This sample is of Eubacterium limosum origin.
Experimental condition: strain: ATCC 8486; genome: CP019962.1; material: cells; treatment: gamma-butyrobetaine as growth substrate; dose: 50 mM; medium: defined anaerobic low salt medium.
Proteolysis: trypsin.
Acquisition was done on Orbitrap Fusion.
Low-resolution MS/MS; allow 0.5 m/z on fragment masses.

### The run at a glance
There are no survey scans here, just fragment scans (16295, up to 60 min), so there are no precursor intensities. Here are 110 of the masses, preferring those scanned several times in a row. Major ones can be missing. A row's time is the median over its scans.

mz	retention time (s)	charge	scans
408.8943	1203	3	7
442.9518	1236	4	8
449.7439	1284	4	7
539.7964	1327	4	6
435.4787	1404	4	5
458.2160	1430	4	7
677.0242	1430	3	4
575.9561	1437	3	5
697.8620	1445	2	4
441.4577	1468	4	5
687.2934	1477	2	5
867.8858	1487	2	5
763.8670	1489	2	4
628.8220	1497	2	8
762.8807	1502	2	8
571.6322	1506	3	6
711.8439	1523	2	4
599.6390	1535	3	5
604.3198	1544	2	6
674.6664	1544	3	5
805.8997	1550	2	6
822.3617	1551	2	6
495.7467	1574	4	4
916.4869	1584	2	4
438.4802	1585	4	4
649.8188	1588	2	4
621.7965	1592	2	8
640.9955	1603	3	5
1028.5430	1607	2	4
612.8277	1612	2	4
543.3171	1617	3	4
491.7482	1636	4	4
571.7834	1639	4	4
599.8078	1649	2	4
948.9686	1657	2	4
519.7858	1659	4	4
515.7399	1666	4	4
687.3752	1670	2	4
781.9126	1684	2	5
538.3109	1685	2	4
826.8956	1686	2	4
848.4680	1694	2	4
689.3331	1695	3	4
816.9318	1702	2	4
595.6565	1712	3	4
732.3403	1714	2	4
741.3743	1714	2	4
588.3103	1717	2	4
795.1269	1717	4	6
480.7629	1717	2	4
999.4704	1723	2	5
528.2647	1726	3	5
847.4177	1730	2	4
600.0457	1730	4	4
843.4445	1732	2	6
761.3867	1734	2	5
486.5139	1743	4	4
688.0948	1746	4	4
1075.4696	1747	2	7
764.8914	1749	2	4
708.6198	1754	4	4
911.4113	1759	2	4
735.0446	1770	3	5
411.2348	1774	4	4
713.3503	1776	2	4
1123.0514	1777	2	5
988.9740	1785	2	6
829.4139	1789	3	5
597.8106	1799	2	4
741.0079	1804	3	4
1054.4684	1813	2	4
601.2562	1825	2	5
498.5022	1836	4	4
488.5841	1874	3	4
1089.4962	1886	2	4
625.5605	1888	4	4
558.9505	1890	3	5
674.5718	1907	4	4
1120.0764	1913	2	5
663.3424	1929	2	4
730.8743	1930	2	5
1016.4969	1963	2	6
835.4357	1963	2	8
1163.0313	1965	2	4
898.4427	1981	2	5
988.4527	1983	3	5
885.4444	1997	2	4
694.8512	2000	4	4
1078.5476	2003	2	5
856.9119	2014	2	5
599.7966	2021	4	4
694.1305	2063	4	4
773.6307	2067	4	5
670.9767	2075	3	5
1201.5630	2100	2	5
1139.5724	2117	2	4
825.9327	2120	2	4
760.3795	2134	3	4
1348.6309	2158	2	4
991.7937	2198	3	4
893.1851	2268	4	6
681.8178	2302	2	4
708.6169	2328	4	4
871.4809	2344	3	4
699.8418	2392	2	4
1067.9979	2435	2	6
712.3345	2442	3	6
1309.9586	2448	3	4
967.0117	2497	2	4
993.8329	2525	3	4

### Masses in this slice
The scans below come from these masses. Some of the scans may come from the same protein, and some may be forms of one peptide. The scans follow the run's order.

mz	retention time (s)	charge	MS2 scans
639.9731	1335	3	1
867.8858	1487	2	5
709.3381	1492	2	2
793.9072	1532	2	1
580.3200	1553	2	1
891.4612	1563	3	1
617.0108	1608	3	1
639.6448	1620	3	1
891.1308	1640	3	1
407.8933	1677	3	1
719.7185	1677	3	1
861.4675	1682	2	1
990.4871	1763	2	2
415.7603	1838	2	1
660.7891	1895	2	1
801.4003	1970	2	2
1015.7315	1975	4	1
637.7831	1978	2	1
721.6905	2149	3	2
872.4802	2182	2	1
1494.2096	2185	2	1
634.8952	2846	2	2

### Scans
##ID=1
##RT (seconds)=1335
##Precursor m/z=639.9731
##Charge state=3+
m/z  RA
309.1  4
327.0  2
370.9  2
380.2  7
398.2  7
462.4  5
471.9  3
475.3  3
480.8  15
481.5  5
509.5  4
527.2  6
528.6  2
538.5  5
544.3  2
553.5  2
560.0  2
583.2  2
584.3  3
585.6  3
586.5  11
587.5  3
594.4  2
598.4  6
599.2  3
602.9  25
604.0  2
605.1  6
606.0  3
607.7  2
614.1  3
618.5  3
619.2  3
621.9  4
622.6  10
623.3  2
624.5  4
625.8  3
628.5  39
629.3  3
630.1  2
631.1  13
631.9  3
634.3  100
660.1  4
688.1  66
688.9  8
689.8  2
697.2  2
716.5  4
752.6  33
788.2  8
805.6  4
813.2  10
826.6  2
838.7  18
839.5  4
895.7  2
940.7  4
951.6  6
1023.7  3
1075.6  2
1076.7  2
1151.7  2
Fragment assignments:
m/z 480.8: y8²⁺
m/z 1075.6: y9
m/z 538.5: y9²⁺
m/z 602.9: y10²⁺
m/z 688.1: y12²⁺
m/z 752.6: y13²⁺
m/z 788.2: y14²⁺
m/z 838.7: y15²⁺
m/z 895.7: y16²⁺
m/z 398.2: b4-NH3
m/z 527.2: b5-NH3
m/z 583.2: b6-H2O
m/z 634.3: prec-H2O³⁺
Putative peptide: QNTAEGIEN(+0.98)EINKAEEK
Match probability: 70%
Other contenders: QNTAEGIENEIN(+0.98)KAEEK, 25%
Source protein: Peptidoglycan DD-metalloendopeptidase family protein (B2M23_18130, A0AAC9W4N0)

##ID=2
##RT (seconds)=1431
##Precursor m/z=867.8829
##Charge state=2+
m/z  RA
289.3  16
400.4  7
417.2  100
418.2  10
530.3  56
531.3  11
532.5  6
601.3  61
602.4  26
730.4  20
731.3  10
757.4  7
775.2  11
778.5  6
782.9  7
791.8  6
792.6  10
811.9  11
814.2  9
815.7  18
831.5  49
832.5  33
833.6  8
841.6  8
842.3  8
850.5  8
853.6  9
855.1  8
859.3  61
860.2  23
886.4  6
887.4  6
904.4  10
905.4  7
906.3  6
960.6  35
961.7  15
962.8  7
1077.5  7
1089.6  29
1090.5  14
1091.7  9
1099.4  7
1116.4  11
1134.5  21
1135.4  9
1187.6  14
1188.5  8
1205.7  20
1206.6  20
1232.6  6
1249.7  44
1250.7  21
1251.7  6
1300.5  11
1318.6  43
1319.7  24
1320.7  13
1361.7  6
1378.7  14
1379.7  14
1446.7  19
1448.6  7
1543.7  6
Fragment assignments:
m/z 289.3: y2
m/z 417.2: y3
m/z 530.3: y4
m/z 601.3: y5
m/z 730.4: y6
m/z 831.5: y7
m/z 960.6: y8
m/z 1089.6: y9
m/z 1249.7: y10
m/z 1378.7: y11
m/z 782.9: y13²⁺
m/z 904.4: b8
m/z 1134.5: b10
m/z 1205.7: b11
m/z 1318.6: b12
m/z 1446.7: b13
m/z 400.4: y3-NH3
m/z 1232.6: y10-NH3
m/z 1361.7: y11-NH3
m/z 757.4: b7-H2O
m/z 886.4: b8-H2O
m/z 1187.6: b11-H2O
m/z 1300.5: b12-H2O
m/z 1543.7: b14-NH3
m/z 859.3: prec-H2O²⁺
m/z 418.2: y3 iso1
m/z 531.3: y4 iso1
m/z 602.4: y5 iso1
m/z 731.3: y6 iso1
m/z 832.5: y7 iso1
m/z 905.4: b8 iso1
m/z 961.7: y8 iso1
m/z 1090.5: y9 iso1
m/z 1135.4: b10 iso1
m/z 1188.5: b11-H2O iso1
m/z 1250.7: y10 iso1
m/z 1319.7: b12 iso1
m/z 1379.7: y11 iso1
Putative peptide: IGADEC(+57.02)EETEAIQNR
Match probability: 99%
Source protein: Alpha-amylase (PTZ04_00030, A0ABT5UI82)

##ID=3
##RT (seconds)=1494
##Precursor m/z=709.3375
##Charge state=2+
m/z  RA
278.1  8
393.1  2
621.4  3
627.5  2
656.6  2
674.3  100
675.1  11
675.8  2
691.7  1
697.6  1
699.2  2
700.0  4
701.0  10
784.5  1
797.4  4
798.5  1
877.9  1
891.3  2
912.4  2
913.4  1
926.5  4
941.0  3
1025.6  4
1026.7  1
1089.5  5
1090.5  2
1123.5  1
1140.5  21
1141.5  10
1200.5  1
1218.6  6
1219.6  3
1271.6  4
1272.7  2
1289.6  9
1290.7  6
Fragment assignments: -
Putative peptide: unassigned

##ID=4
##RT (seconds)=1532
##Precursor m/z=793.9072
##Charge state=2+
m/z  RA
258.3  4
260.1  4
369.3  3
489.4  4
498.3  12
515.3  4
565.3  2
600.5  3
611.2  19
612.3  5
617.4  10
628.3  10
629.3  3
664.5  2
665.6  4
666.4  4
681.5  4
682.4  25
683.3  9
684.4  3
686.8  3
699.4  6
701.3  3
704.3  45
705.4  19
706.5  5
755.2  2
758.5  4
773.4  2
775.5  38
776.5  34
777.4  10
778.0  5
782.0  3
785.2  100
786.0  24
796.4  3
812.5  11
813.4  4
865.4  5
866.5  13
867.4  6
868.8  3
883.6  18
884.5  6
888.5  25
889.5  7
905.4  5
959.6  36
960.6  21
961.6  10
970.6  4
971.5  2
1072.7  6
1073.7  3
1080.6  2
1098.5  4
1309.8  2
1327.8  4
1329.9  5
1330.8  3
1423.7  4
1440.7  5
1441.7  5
Fragment assignments:
m/z 489.4: y4
m/z 617.4: y5
m/z 704.3: y6
m/z 775.5: y7
m/z 888.5: y8
m/z 959.6: y9
m/z 1072.7: y10
m/z 1329.9: y12
m/z 665.6: y12²⁺
m/z 258.3: b2
m/z 515.3: b4
m/z 628.3: b5
m/z 699.4: b6
m/z 812.5: b7
m/z 883.6: b8
m/z 970.6: b9
m/z 1098.5: b10
m/z 1327.8: b12
m/z 1440.7: b13
m/z 758.5: y7-NH3
m/z 369.3: b3-NH3
m/z 498.3: b4-NH3
m/z 611.2: b5-NH3
m/z 681.5: b6-H2O
m/z 682.4: b6-NH3
m/z 865.4: b8-H2O
m/z 866.5: b8-NH3
m/z 1080.6: b10-H2O
m/z 1309.8: b12-H2O
m/z 1423.7: b13-NH3
m/z 785.2: prec-H2O²⁺
m/z 612.3: b5-NH3 iso1
m/z 629.3: b5 iso1
m/z 683.3: b6-NH3 iso1
m/z 705.4: y6 iso1
m/z 813.4: b7 iso1
m/z 867.4: b8-NH3 iso1
m/z 884.5: b8 iso1
m/z 889.5: y8 iso1
m/z 960.6: y9 iso1
m/z 971.5: b9 iso1
m/z 1073.7: y10 iso1
m/z 1330.8: y12 iso1
Putative peptide: QEQEIALASQNDIK
Match probability: 99%
Source protein: Peptidoglycan DD-metalloendopeptidase family protein (B2M23_18130, A0AAC9W4N0)

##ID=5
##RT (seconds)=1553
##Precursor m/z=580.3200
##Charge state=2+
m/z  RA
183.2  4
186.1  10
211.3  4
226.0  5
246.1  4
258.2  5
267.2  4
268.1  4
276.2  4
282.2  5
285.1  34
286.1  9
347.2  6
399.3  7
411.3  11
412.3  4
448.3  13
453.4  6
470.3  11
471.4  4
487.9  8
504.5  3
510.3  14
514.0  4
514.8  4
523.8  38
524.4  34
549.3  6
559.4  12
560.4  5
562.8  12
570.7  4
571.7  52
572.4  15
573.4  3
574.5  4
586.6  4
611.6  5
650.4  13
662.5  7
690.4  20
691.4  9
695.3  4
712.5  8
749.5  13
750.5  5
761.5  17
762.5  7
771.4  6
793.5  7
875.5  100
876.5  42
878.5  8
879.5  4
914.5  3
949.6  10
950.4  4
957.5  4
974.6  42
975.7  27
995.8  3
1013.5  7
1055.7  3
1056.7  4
Fragment assignments:
m/z 246.1: y2
m/z 347.2: y3
m/z 448.3: y4
m/z 690.4: y6
m/z 761.5: y7
m/z 875.5: y8
m/z 974.6: y9
m/z 487.9: y9²⁺
m/z 523.8: y10²⁺
m/z 186.1: b2
m/z 285.1: b3
m/z 399.3: b4
m/z 470.3: b5
m/z 712.5: b7
m/z 914.5: b9
m/z 1013.5: b10
m/z 559.4: y5-H2O
m/z 957.5: y9-NH3
m/z 267.2: b3-H2O
m/z 268.1: b3-NH3
m/z 695.3: b7-NH3
m/z 571.7: prec-H2O²⁺
m/z 471.4: b5 iso1
m/z 560.4: y5-H2O iso1
m/z 691.4: y6 iso1
m/z 762.5: y7 iso1
m/z 876.5: y8 iso1
m/z 975.7: y9 iso1
Putative peptide: NAVNALETTVK
Match probability: 99%
Source protein: Peptidoglycan DD-metalloendopeptidase family protein (B2M23_18130, A0AAC9W4N0)

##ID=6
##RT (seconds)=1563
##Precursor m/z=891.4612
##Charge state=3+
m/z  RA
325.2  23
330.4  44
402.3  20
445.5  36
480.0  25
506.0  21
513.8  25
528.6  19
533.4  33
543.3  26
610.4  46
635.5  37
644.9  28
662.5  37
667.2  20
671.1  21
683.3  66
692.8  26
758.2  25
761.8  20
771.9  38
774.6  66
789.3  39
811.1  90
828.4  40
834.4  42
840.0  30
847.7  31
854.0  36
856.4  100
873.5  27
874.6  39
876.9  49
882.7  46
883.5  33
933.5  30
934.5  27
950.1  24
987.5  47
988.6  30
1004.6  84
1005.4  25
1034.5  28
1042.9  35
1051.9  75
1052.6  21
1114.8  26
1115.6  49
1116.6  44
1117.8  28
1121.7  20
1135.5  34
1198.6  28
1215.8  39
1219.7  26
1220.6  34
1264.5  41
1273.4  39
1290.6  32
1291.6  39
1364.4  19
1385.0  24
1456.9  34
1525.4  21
Fragment assignments:
m/z 533.4: y4
m/z 774.6: y6
m/z 445.5: y7²⁺
m/z 1004.6: y8
m/z 1219.7: y10
m/z 1290.6: y11
m/z 987.5: y17²⁺
m/z 1051.9: y18²⁺
m/z 1115.6: y19²⁺
m/z 1215.8: y21²⁺
m/z 811.1: y21³⁺
m/z 854.0: y22³⁺
m/z 330.4: b3
m/z 1198.6: b10
m/z 635.5: b11²⁺
m/z 950.1: b17²⁺
m/z 1135.5: b20²⁺
m/z 1114.8: y9-H2O
m/z 543.3: b9²⁺ or a5
Putative peptide: LESLKQEQEIALASQN(+0.98)DIKEQEK
Match probability: 65%
Other contenders: LESLKQEQEIALASQ(+0.98)NDIKEQEK, 10%; LESLKQEQEIALASQNDIKEQ(+0.98)EK, 10%
Source protein: Peptidoglycan DD-metalloendopeptidase family protein (B2M23_18130, A0AAC9W4N0)

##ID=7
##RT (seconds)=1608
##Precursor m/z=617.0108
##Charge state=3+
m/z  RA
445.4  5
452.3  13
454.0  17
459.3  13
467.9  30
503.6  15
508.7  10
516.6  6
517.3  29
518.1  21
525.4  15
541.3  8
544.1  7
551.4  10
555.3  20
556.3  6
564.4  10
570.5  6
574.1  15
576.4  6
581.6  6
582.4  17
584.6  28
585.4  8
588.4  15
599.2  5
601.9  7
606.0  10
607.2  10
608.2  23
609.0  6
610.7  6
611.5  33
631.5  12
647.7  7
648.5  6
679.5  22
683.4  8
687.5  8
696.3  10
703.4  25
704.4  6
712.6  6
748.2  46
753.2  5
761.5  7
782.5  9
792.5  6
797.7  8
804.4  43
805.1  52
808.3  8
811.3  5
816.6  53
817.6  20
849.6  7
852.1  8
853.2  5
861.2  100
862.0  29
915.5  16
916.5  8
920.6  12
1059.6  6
Fragment assignments:
m/z 459.3: y4
m/z 588.4: y5
m/z 703.4: y6
m/z 915.5: y8
m/z 712.6: y12²⁺
m/z 748.2: y13²⁺
m/z 804.4: y14²⁺
m/z 861.2: y15²⁺
m/z 555.3: b5
m/z 467.9: b8²⁺
m/z 517.3: b9²⁺
m/z 574.1: b10²⁺
m/z 631.5: b11²⁺
m/z 696.3: b12²⁺
m/z 816.6: y7 or b14²⁺
m/z 852.1: b15²⁺ or y15-H2O²⁺
m/z 556.3: b5 iso1
m/z 704.4: y6 iso1
Putative peptide: KLLAENQHVLDELQAK
Match probability: 99%
Source protein: Peptidoglycan DD-metalloendopeptidase family protein (B2M23_18130, A0AAC9W4N0)

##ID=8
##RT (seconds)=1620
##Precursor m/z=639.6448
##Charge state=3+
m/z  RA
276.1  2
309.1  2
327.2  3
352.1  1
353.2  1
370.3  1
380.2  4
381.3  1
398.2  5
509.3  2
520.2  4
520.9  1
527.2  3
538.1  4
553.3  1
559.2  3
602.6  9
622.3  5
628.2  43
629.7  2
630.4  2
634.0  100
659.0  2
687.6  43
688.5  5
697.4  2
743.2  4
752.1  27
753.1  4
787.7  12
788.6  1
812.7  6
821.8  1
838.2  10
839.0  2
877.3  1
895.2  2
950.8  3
Fragment assignments:
m/z 538.1: y9²⁺
m/z 602.6: y10²⁺
m/z 687.6: y12²⁺
m/z 752.1: y13²⁺
m/z 787.7: y14²⁺
m/z 838.2: y15²⁺
m/z 559.2: y15³⁺
m/z 327.2: b3-NH3
m/z 398.2: b4-NH3
m/z 527.2: b5-NH3
m/z 634.0: prec-H2O³⁺
Putative peptide: QNTAEGIENEINKAEEK
Match probability: 99%
Source protein: Peptidoglycan DD-metalloendopeptidase family protein (B2M23_18130, A0AAC9W4N0)

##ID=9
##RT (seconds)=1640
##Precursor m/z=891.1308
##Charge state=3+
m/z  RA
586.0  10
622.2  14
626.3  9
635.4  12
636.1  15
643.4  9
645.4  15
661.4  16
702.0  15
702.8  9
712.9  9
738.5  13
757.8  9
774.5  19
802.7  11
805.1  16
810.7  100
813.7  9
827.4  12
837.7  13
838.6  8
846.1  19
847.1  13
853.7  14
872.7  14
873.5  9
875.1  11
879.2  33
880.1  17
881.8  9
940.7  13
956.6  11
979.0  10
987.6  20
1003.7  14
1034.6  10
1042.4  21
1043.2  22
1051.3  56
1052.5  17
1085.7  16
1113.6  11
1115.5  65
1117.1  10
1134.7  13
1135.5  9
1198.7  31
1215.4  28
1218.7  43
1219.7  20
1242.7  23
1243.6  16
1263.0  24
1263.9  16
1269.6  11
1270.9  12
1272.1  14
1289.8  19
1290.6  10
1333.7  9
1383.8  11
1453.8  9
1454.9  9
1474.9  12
Fragment assignments:
m/z 661.4: y5
m/z 774.5: y6
m/z 1003.7: y8
m/z 1218.7: y10
m/z 1289.8: y11
m/z 645.4: y11²⁺
m/z 702.0: y12²⁺
m/z 1051.3: y18²⁺
m/z 1115.5: y19²⁺
m/z 1215.4: y21²⁺
m/z 810.7: y21³⁺
m/z 956.6: b8
m/z 1085.7: b9
m/z 635.4: b11²⁺
m/z 1453.8: b13
m/z 1134.7: b20²⁺
m/z 643.4: y5-H2O
m/z 1113.6: y9-H2O
m/z 940.7: b17-H2O²⁺
m/z 1198.7: b10 or b21²⁺
m/z 1219.7: y10 iso1
m/z 1290.6: y11 iso1
m/z 1454.9: b13 iso1
Putative peptide: LESLKQEQEIALASQNDIKEQEK
Match probability: 99%
Source protein: Peptidoglycan DD-metalloendopeptidase family protein (B2M23_18130, A0AAC9W4N0)

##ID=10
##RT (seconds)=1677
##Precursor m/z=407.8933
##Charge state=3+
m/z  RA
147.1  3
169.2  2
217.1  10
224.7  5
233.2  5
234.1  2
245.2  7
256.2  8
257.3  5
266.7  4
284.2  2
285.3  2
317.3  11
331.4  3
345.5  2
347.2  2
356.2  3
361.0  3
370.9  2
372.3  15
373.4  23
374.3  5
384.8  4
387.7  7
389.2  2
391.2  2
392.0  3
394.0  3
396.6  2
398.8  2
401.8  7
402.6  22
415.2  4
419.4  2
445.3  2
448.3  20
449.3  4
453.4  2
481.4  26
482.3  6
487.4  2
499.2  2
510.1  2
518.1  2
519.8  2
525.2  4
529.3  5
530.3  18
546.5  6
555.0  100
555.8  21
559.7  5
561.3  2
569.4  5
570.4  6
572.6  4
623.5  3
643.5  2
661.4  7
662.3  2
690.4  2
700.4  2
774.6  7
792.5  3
Fragment assignments:
m/z 147.1: y1
m/z 317.3: y3
m/z 448.3: y4
m/z 561.3: y5
m/z 481.4: y8²⁺
m/z 555.0: y9²⁺
m/z 661.4: b5
m/z 774.6: b6
m/z 233.2: a2
m/z 449.3: y4 iso1
m/z 662.3: b5 iso1
Putative peptide: IFRDELMGIK
Match probability: 99%
Source protein: 3-oxoacid CoA-transferase (B2M23_07595, A0AAC9QTG7)

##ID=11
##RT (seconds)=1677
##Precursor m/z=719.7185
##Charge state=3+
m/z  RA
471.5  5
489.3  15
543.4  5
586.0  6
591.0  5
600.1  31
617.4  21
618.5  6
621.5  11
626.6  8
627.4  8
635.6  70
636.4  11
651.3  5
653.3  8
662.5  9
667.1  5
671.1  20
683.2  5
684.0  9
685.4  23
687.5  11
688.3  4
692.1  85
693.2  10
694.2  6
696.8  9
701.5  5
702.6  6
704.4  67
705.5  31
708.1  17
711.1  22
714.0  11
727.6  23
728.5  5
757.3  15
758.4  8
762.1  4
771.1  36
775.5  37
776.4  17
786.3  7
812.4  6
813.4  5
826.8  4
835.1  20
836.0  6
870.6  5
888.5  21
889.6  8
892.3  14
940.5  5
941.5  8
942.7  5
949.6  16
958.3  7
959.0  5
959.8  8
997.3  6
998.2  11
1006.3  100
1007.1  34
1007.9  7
Compared with scan 9, the neutral mass is about 514.24 Da lighter. Recurring here: that scan's b11²⁺. Moved by the same mass: that scan's y8 to 489.3 (y4 here), y10 to 704.4 (y6 here), y11 to 775.5 (y7 here).
Fragment assignments:
m/z 489.3: y4
m/z 617.4: y5
m/z 704.4: y6
m/z 775.5: y7
m/z 888.5: y8
m/z 600.1: b10²⁺
m/z 635.6: b11²⁺
m/z 692.1: b12²⁺
m/z 727.6: b13²⁺
m/z 771.1: b14²⁺
m/z 835.1: b15²⁺
m/z 892.3: b16²⁺
m/z 1006.3: b18²⁺
m/z 626.6: b11-H2O²⁺
m/z 714.0: prec-H2O³⁺
m/z 618.5: y5 iso1
m/z 705.5: y6 iso1
m/z 776.4: y7 iso1
m/z 889.6: y8 iso1
Putative peptide: LESLKQEQEIALASQNDIK
Match probability: 99%
Source protein: Peptidoglycan DD-metalloendopeptidase family protein (B2M23_18130, A0AAC9W4N0)

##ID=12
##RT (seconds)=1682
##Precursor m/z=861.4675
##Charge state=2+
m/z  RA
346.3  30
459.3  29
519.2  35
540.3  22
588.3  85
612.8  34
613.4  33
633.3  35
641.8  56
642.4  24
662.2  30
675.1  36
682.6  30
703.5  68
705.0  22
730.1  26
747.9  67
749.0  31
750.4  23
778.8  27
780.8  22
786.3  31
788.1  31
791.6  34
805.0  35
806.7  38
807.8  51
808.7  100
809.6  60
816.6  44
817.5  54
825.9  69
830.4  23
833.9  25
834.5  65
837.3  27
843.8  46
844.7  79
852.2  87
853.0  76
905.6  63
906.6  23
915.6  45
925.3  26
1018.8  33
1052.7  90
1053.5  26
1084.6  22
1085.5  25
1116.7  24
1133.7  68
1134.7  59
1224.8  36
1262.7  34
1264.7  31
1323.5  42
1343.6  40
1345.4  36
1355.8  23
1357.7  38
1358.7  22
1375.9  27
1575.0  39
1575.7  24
Fragment assignments:
m/z 346.3: y3
m/z 459.3: y4
m/z 588.3: y5
m/z 703.5: y6
m/z 816.6: y7
m/z 915.6: y8
m/z 1052.7: y9
m/z 806.7: b7
m/z 905.6: b8
m/z 1018.8: b9
m/z 1133.7: b10
m/z 1262.7: b11
m/z 1375.9: b12
m/z 1575.0: b14
m/z 1116.7: b10-NH3
m/z 852.2: prec-H2O²⁺
m/z 906.6: b8 iso1
m/z 1053.5: y9 iso1
m/z 1134.7: b10 iso1
Putative peptide: LLAENQHVLDELQAK as its M+1 isotope
Match probability: 99%
Source protein: Peptidoglycan DD-metalloendopeptidase family protein (B2M23_18130, A0AAC9W4N0)

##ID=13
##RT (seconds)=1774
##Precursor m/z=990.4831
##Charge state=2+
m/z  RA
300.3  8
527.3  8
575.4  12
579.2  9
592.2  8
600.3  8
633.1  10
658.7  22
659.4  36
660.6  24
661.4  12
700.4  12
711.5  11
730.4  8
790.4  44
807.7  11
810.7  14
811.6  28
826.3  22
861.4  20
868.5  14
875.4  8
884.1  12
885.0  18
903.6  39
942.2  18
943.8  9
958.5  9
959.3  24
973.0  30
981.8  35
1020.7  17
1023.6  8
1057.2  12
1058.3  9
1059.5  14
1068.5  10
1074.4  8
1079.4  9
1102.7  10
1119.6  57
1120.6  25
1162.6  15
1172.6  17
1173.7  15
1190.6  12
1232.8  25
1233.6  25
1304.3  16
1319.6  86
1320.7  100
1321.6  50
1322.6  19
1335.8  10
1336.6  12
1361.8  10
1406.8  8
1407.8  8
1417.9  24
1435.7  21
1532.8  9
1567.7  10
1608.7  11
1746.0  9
Fragment assignments:
m/z 575.4: y5
m/z 790.4: y7
m/z 903.6: y8
m/z 1119.6: y10
m/z 1232.8: y11
m/z 1417.9: y13
m/z 1532.8: y14
m/z 884.1: y16²⁺
m/z 861.4: b8
m/z 1190.6: b11
m/z 659.4: y6-NH3
m/z 1102.7: y10-NH3
m/z 730.4: b7-H2O
m/z 1059.5: b10-H2O
m/z 1172.6: b11-H2O
m/z 1746.0: b16-NH3
m/z 592.2: a6
m/z 981.8: prec-H2O²⁺
m/z 1120.6: y10 iso1
m/z 1173.7: b11-H2O iso1
m/z 1233.6: y11 iso1
Putative peptide: VNSFDGQISEINTN(+0.98)LEAK
Match probability: 80%
Other contenders: VNSFDGQISEIN(+0.98)TNLEAK, 10%
Source protein: Peptidoglycan DD-metalloendopeptidase family protein (B2M23_18130, A0AAC9W4N0)

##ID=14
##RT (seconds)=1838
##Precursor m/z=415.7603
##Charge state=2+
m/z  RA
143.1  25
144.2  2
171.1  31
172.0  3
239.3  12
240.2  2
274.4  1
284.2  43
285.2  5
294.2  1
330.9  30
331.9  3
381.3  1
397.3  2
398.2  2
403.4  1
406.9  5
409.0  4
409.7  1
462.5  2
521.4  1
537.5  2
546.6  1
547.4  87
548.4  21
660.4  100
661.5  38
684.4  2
Fragment assignments:
m/z 294.2: y2
m/z 547.4: y5
m/z 660.4: y6
m/z 330.9: y6²⁺
m/z 171.1: b2
m/z 284.2: b3
m/z 381.3: b4
m/z 684.4: b7
m/z 143.1: a2
m/z 406.9: prec-H2O²⁺
m/z 548.4: y5 iso1
m/z 661.5: y6 iso1
Putative peptide: GILPGVFK
Match probability: 99%
Source protein: Glutamate/gamma-aminobutyrate antiporter (gadC, A0ABT5UP61)

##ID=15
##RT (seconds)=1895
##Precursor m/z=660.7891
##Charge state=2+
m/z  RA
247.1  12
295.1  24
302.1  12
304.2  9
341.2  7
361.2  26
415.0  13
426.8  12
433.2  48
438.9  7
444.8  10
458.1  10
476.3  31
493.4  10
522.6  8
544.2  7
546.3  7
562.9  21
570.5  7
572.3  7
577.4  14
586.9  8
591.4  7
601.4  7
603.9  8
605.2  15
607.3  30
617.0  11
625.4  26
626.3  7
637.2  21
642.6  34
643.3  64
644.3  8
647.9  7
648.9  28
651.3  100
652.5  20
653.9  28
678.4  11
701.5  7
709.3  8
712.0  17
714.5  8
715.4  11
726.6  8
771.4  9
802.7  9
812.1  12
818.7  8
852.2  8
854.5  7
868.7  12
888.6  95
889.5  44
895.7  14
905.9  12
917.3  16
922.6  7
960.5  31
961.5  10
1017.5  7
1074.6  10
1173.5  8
Fragment assignments:
m/z 361.2: y2
m/z 476.3: y3
m/z 607.3: y4
m/z 888.6: y7
m/z 444.8: y7²⁺
m/z 1017.5: y8
m/z 1074.6: y9
m/z 247.1: b2
m/z 304.2: b3
m/z 433.2: b4
m/z 601.4: b6
m/z 714.5: b7
m/z 960.5: b9
m/z 415.0: b4-H2O
m/z 889.5: y7 iso1
m/z 961.5: b9 iso1
Putative peptide: MDGEPALMDWR
Match probability: 99%
Source protein: 3-oxoacid CoA-transferase (B2M23_07595, A0AAC9QTG7)

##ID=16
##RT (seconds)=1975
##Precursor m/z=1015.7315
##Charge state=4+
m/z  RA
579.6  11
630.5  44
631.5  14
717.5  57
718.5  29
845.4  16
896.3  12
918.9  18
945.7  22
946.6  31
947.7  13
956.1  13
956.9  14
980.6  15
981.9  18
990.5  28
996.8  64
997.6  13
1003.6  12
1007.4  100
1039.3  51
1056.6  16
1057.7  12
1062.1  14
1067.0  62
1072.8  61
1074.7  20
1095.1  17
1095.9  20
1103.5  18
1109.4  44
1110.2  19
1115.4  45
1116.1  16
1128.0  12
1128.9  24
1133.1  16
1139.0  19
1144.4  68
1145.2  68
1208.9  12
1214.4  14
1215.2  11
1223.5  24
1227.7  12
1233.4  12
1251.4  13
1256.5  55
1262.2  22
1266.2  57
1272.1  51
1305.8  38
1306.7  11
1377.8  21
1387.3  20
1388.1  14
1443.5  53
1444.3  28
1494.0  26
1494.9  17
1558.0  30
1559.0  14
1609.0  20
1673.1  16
Fragment assignments:
m/z 630.5: y6
m/z 717.5: y7
m/z 845.4: y8
m/z 946.6: y9
m/z 1074.7: y11
m/z 1262.2: y36³⁺
m/z 1443.5: b26²⁺
m/z 1494.0: b27²⁺
m/z 1558.0: b29²⁺
m/z 1039.3: b29³⁺
m/z 1072.8: b30³⁺
m/z 1115.4: b31³⁺
m/z 1144.4: b32³⁺
m/z 1056.6: y11-H2O
m/z 1377.8: b25-H2O²⁺
m/z 1128.0: b20²⁺ or y32-H2O³⁺
m/z 631.5: y6 iso1
m/z 718.5: y7 iso1
m/z 947.7: y9 iso1
m/z 1057.7: y11-H2O iso1
Putative peptide: IYVDAVVVAEEGDHQQC(+57.02)FGHPFDASLTGATQSPLGDTK
Match probability: 90%
Source protein: 3-oxoacid CoA-transferase (B2M23_07595, A0AAC9QTG7)

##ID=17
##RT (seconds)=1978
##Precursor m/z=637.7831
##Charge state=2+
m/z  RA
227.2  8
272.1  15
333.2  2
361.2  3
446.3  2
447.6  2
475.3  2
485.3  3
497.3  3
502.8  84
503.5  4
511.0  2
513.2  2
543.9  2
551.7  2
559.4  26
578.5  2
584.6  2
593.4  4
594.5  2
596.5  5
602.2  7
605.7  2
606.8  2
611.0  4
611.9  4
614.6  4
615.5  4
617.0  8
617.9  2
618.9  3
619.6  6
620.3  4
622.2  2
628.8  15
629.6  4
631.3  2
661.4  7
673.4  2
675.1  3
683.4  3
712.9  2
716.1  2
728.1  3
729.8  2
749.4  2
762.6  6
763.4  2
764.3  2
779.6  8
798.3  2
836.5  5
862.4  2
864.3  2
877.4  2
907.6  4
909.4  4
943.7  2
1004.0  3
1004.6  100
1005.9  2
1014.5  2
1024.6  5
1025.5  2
Fragment assignments:
m/z 361.2: y2
m/z 475.3: y3
m/z 661.4: y4
m/z 762.6: y5
m/z 909.4: y6
m/z 1024.6: y7
m/z 485.3: a4
m/z 628.8: prec-H2O²⁺
m/z 763.4: y5 iso1
m/z 1025.5: y7 iso1
Putative peptide: YSDFTWNWR
Match probability: 90%
Source protein: Alpha-amylase (PTZ04_00030, A0ABT5UI82)

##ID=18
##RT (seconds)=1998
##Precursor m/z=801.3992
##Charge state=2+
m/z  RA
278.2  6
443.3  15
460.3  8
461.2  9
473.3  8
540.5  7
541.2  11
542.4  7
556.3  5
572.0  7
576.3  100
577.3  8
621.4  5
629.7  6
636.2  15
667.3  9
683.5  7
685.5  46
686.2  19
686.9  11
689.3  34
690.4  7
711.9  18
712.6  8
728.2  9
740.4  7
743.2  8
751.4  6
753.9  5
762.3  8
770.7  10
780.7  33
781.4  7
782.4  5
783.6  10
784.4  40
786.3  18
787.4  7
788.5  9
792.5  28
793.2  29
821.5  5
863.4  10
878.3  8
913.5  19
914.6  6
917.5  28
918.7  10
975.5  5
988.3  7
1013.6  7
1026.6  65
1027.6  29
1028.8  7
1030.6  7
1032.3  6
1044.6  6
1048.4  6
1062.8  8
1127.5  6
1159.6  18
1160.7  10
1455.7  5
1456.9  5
Fragment assignments:
m/z 461.2: y4
m/z 576.3: y5
m/z 689.3: y6
m/z 917.5: y8
m/z 1030.6: y9
m/z 1159.6: y10
m/z 443.3: b4
m/z 685.5: b6
m/z 913.5: b8
m/z 1026.6: b9
m/z 1455.7: b13
m/z 1013.6: y9-NH3
m/z 667.3: b6-H2O
m/z 781.4: b7-NH3
m/z 792.5: prec-H2O²⁺
m/z 793.2: prec-NH3²⁺
m/z 577.3: y5 iso1
m/z 690.4: y6 iso1
m/z 914.6: b8 iso1
m/z 918.7: y8 iso1
m/z 1027.6: b9 iso1
m/z 1160.7: y10 iso1
Putative peptide: DDIVELIDIN(+0.98)GQEK
Match probability: 95%
Source protein: 3-oxoacid CoA-transferase (B2M23_07595, A0AAC9QTG7)

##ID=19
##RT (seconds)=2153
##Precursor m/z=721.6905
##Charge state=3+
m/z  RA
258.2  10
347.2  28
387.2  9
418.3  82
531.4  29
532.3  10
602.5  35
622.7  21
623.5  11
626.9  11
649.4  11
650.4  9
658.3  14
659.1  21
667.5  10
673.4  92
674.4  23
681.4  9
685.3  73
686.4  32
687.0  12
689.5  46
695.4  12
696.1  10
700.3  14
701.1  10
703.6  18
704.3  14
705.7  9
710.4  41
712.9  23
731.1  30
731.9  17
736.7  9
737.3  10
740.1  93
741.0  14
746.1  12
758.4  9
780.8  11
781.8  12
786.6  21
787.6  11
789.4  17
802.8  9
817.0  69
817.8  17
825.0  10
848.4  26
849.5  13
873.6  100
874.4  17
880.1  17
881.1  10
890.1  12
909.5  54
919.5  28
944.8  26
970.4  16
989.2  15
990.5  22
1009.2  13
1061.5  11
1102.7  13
Fragment assignments:
m/z 347.2: y3
m/z 418.3: y4
m/z 531.4: y5
m/z 602.5: y6
m/z 673.4: y7
m/z 786.6: y8
m/z 1102.7: y11
m/z 740.1: y15²⁺
m/z 789.4: y16²⁺
m/z 825.0: y17²⁺
m/z 989.2: y20²⁺
m/z 258.2: b3
m/z 387.2: b4
m/z 685.3: b7
m/z 848.4: b8
m/z 919.5: b9
m/z 990.5: b10
m/z 1061.5: b11
m/z 689.5: b14²⁺
m/z 746.1: b15²⁺
m/z 817.0: b17²⁺
m/z 1009.2: b21²⁺
m/z 731.1: y15-H2O²⁺
m/z 873.6: y9 or b18²⁺
m/z 944.8: b20²⁺ or y19-H2O²⁺
m/z 532.3: y5 iso1
m/z 674.4: y7 iso1
m/z 686.4: b7 iso1
m/z 787.6: y8 iso1
m/z 849.5: b8 iso1
Putative peptide: ADAEQAVYAAADNSLAAIAAEK
Match probability: 99%
Source protein: Peptidoglycan DD-metalloendopeptidase family protein (B2M23_18130, A0AAC9W4N0)

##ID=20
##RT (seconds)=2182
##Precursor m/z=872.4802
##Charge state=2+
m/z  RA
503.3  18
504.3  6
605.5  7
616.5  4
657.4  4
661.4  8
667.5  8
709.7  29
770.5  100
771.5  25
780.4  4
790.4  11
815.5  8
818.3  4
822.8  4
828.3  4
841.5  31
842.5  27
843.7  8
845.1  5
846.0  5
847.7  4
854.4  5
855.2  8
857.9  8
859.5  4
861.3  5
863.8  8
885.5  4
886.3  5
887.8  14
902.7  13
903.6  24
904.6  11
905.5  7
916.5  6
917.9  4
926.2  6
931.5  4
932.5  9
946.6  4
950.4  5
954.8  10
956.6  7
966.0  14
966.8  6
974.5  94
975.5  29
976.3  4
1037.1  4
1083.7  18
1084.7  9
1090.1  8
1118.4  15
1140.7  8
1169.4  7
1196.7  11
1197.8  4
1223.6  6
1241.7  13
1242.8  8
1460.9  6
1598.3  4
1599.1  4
Fragment assignments:
m/z 503.3: y4
m/z 616.5: y5
m/z 770.5: y7
m/z 841.5: y8
m/z 954.8: y9
m/z 1083.7: y10
m/z 1196.7: y11
m/z 661.4: b6
m/z 790.4: b7
m/z 903.6: b8
m/z 974.5: b9
m/z 1241.7: b12
m/z 885.5: b8-H2O
m/z 956.6: b9-H2O
m/z 1223.6: b12-H2O
m/z 946.6: a9
m/z 863.8: prec-H2O²⁺
m/z 504.3: y4 iso1
m/z 771.5: y7 iso1
m/z 904.6: b8 iso1
m/z 975.5: b9 iso1
m/z 1084.7: y10 iso1
m/z 1197.8: y11 iso1
m/z 1242.8: b12 iso1
Putative peptide: DGVYLIEIAPGIDLQK
Match probability: 99%
Source protein: 3-oxoacid CoA-transferase (B2M23_07595, A0AAC9QTG7)

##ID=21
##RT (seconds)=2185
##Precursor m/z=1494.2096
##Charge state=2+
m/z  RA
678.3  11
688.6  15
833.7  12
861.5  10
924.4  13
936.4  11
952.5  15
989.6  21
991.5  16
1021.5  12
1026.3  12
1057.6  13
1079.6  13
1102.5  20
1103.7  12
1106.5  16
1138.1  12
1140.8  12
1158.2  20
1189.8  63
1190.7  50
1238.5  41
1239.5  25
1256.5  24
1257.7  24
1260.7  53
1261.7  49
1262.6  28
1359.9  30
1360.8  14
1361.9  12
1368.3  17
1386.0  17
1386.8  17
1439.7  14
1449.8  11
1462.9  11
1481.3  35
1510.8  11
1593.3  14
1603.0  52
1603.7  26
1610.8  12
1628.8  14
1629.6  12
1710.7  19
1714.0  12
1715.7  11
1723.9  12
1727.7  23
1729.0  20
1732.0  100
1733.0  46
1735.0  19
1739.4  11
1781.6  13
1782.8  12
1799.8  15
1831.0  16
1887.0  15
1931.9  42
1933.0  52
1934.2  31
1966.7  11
Fragment assignments:
m/z 688.6: y7
m/z 989.6: y10
m/z 1102.5: y11
m/z 1189.8: y12
m/z 1260.7: y13
m/z 1359.9: y14
m/z 1603.0: y16
m/z 1732.0: y17
m/z 1831.0: y18
m/z 1931.9: y19
m/z 1256.5: b12
m/z 1628.8: b15
m/z 1727.7: b16
m/z 1714.0: y17-H2O
m/z 1238.5: b12-H2O
m/z 1710.7: b16-NH3
m/z 1103.7: y11 iso1
m/z 1190.7: y12 iso1
m/z 1261.7: y13 iso1
m/z 1360.8: y14 iso1
m/z 1733.0: y17 iso1
m/z 1933.0: y19 iso1
Putative peptide: GSYADEYGNVTVENEVASLEATSIAQAAK
Match probability: 90%
Source protein: 3-oxoacid CoA-transferase (B2M23_07595, A0AAC9QTG7)

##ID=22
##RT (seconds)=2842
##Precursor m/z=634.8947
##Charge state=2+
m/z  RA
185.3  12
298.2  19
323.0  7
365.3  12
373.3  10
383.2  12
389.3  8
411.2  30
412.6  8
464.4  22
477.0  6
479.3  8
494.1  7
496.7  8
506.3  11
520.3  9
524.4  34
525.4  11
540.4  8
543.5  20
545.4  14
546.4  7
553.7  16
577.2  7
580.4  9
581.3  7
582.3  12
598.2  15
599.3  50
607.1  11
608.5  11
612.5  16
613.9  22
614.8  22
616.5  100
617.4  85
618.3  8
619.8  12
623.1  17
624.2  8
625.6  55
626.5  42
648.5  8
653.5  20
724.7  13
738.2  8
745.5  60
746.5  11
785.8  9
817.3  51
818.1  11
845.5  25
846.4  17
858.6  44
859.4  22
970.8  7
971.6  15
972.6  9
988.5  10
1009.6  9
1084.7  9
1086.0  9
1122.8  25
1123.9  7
Fragment assignments: -
Putative peptide: no peptide assigned

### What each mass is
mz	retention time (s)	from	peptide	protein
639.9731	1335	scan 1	QNTAEGIEN(+0.98)EINKAEEK (site uncertain)	Peptidoglycan DD-metalloendopeptidase family protein (A0AAC9W4N0)
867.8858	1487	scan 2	IGADEC(+57.02)EETEAIQNR	Alpha-amylase (A0ABT5UI82)
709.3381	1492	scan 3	unlabelled	-
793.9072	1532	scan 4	QEQEIALASQNDIK	Peptidoglycan DD-metalloendopeptidase family protein (A0AAC9W4N0)
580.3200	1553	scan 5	NAVNALETTVK	Peptidoglycan DD-metalloendopeptidase family protein (A0AAC9W4N0)
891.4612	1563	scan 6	LESLKQEQEIALASQN(+0.98)DIKEQEK (site uncertain)	Peptidoglycan DD-metalloendopeptidase family protein (A0AAC9W4N0)
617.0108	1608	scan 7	KLLAENQHVLDELQAK	Peptidoglycan DD-metalloendopeptidase family protein (A0AAC9W4N0)
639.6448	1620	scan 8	QNTAEGIENEINKAEEK	Peptidoglycan DD-metalloendopeptidase family protein (A0AAC9W4N0)
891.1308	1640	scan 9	LESLKQEQEIALASQNDIKEQEK	Peptidoglycan DD-metalloendopeptidase family protein (A0AAC9W4N0)
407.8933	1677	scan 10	IFRDELMGIK	3-oxoacid CoA-transferase (A0AAC9QTG7)
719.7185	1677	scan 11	LESLKQEQEIALASQNDIK	Peptidoglycan DD-metalloendopeptidase family protein (A0AAC9W4N0)
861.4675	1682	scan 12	LLAENQHVLDELQAK as its M+1 isotope	Peptidoglycan DD-metalloendopeptidase family protein (A0AAC9W4N0)
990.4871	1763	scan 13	VNSFDGQISEINTN(+0.98)LEAK (site uncertain)	Peptidoglycan DD-metalloendopeptidase family protein (A0AAC9W4N0)
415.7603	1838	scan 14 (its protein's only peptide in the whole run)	GILPGVFK	gadC (rests on one peptide)
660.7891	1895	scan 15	MDGEPALMDWR	3-oxoacid CoA-transferase (A0AAC9QTG7)
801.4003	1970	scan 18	DDIVELIDIN(+0.98)GQEK	3-oxoacid CoA-transferase (A0AAC9QTG7)
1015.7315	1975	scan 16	IYVDAVVVAEEGDHQQC(+57.02)FGHPFDASLTGATQSPLGDTK	3-oxoacid CoA-transferase (A0AAC9QTG7)
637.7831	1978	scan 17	YSDFTWNWR	Alpha-amylase (A0ABT5UI82)
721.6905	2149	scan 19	ADAEQAVYAAADNSLAAIAAEK	Peptidoglycan DD-metalloendopeptidase family protein (A0AAC9W4N0)
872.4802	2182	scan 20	DGVYLIEIAPGIDLQK	3-oxoacid CoA-transferase (A0AAC9QTG7)
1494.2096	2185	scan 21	GSYADEYGNVTVENEVASLEATSIAQAAK	3-oxoacid CoA-transferase (A0AAC9QTG7)
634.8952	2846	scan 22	unlabelled	-

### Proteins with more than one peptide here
- Scans 1, 4, 5, 6, 7, 8, 9, 11, 12, 13 and 19: 9 peptides of Peptidoglycan DD-metalloendopeptidase family protein (B2M23_18130, A0AAC9W4N0). These scans cover residues 54-70, 78-95, 157-167 and 183-243 of its 424 residues.
- Scans 2 and 17: 2 peptides of Alpha-amylase (PTZ04_00030, A0ABT5UI82). These scans cover residues 107-121 and 150-158 of its 490 residues.
- Scans 10, 15, 16, 18, 20 and 21: 6 peptides of 3-oxoacid CoA-transferase (B2M23_07595, A0AAC9QTG7). These scans cover residues 150-163, 178-206, 235-272, 469-484 and 496-516 of its 518 residues.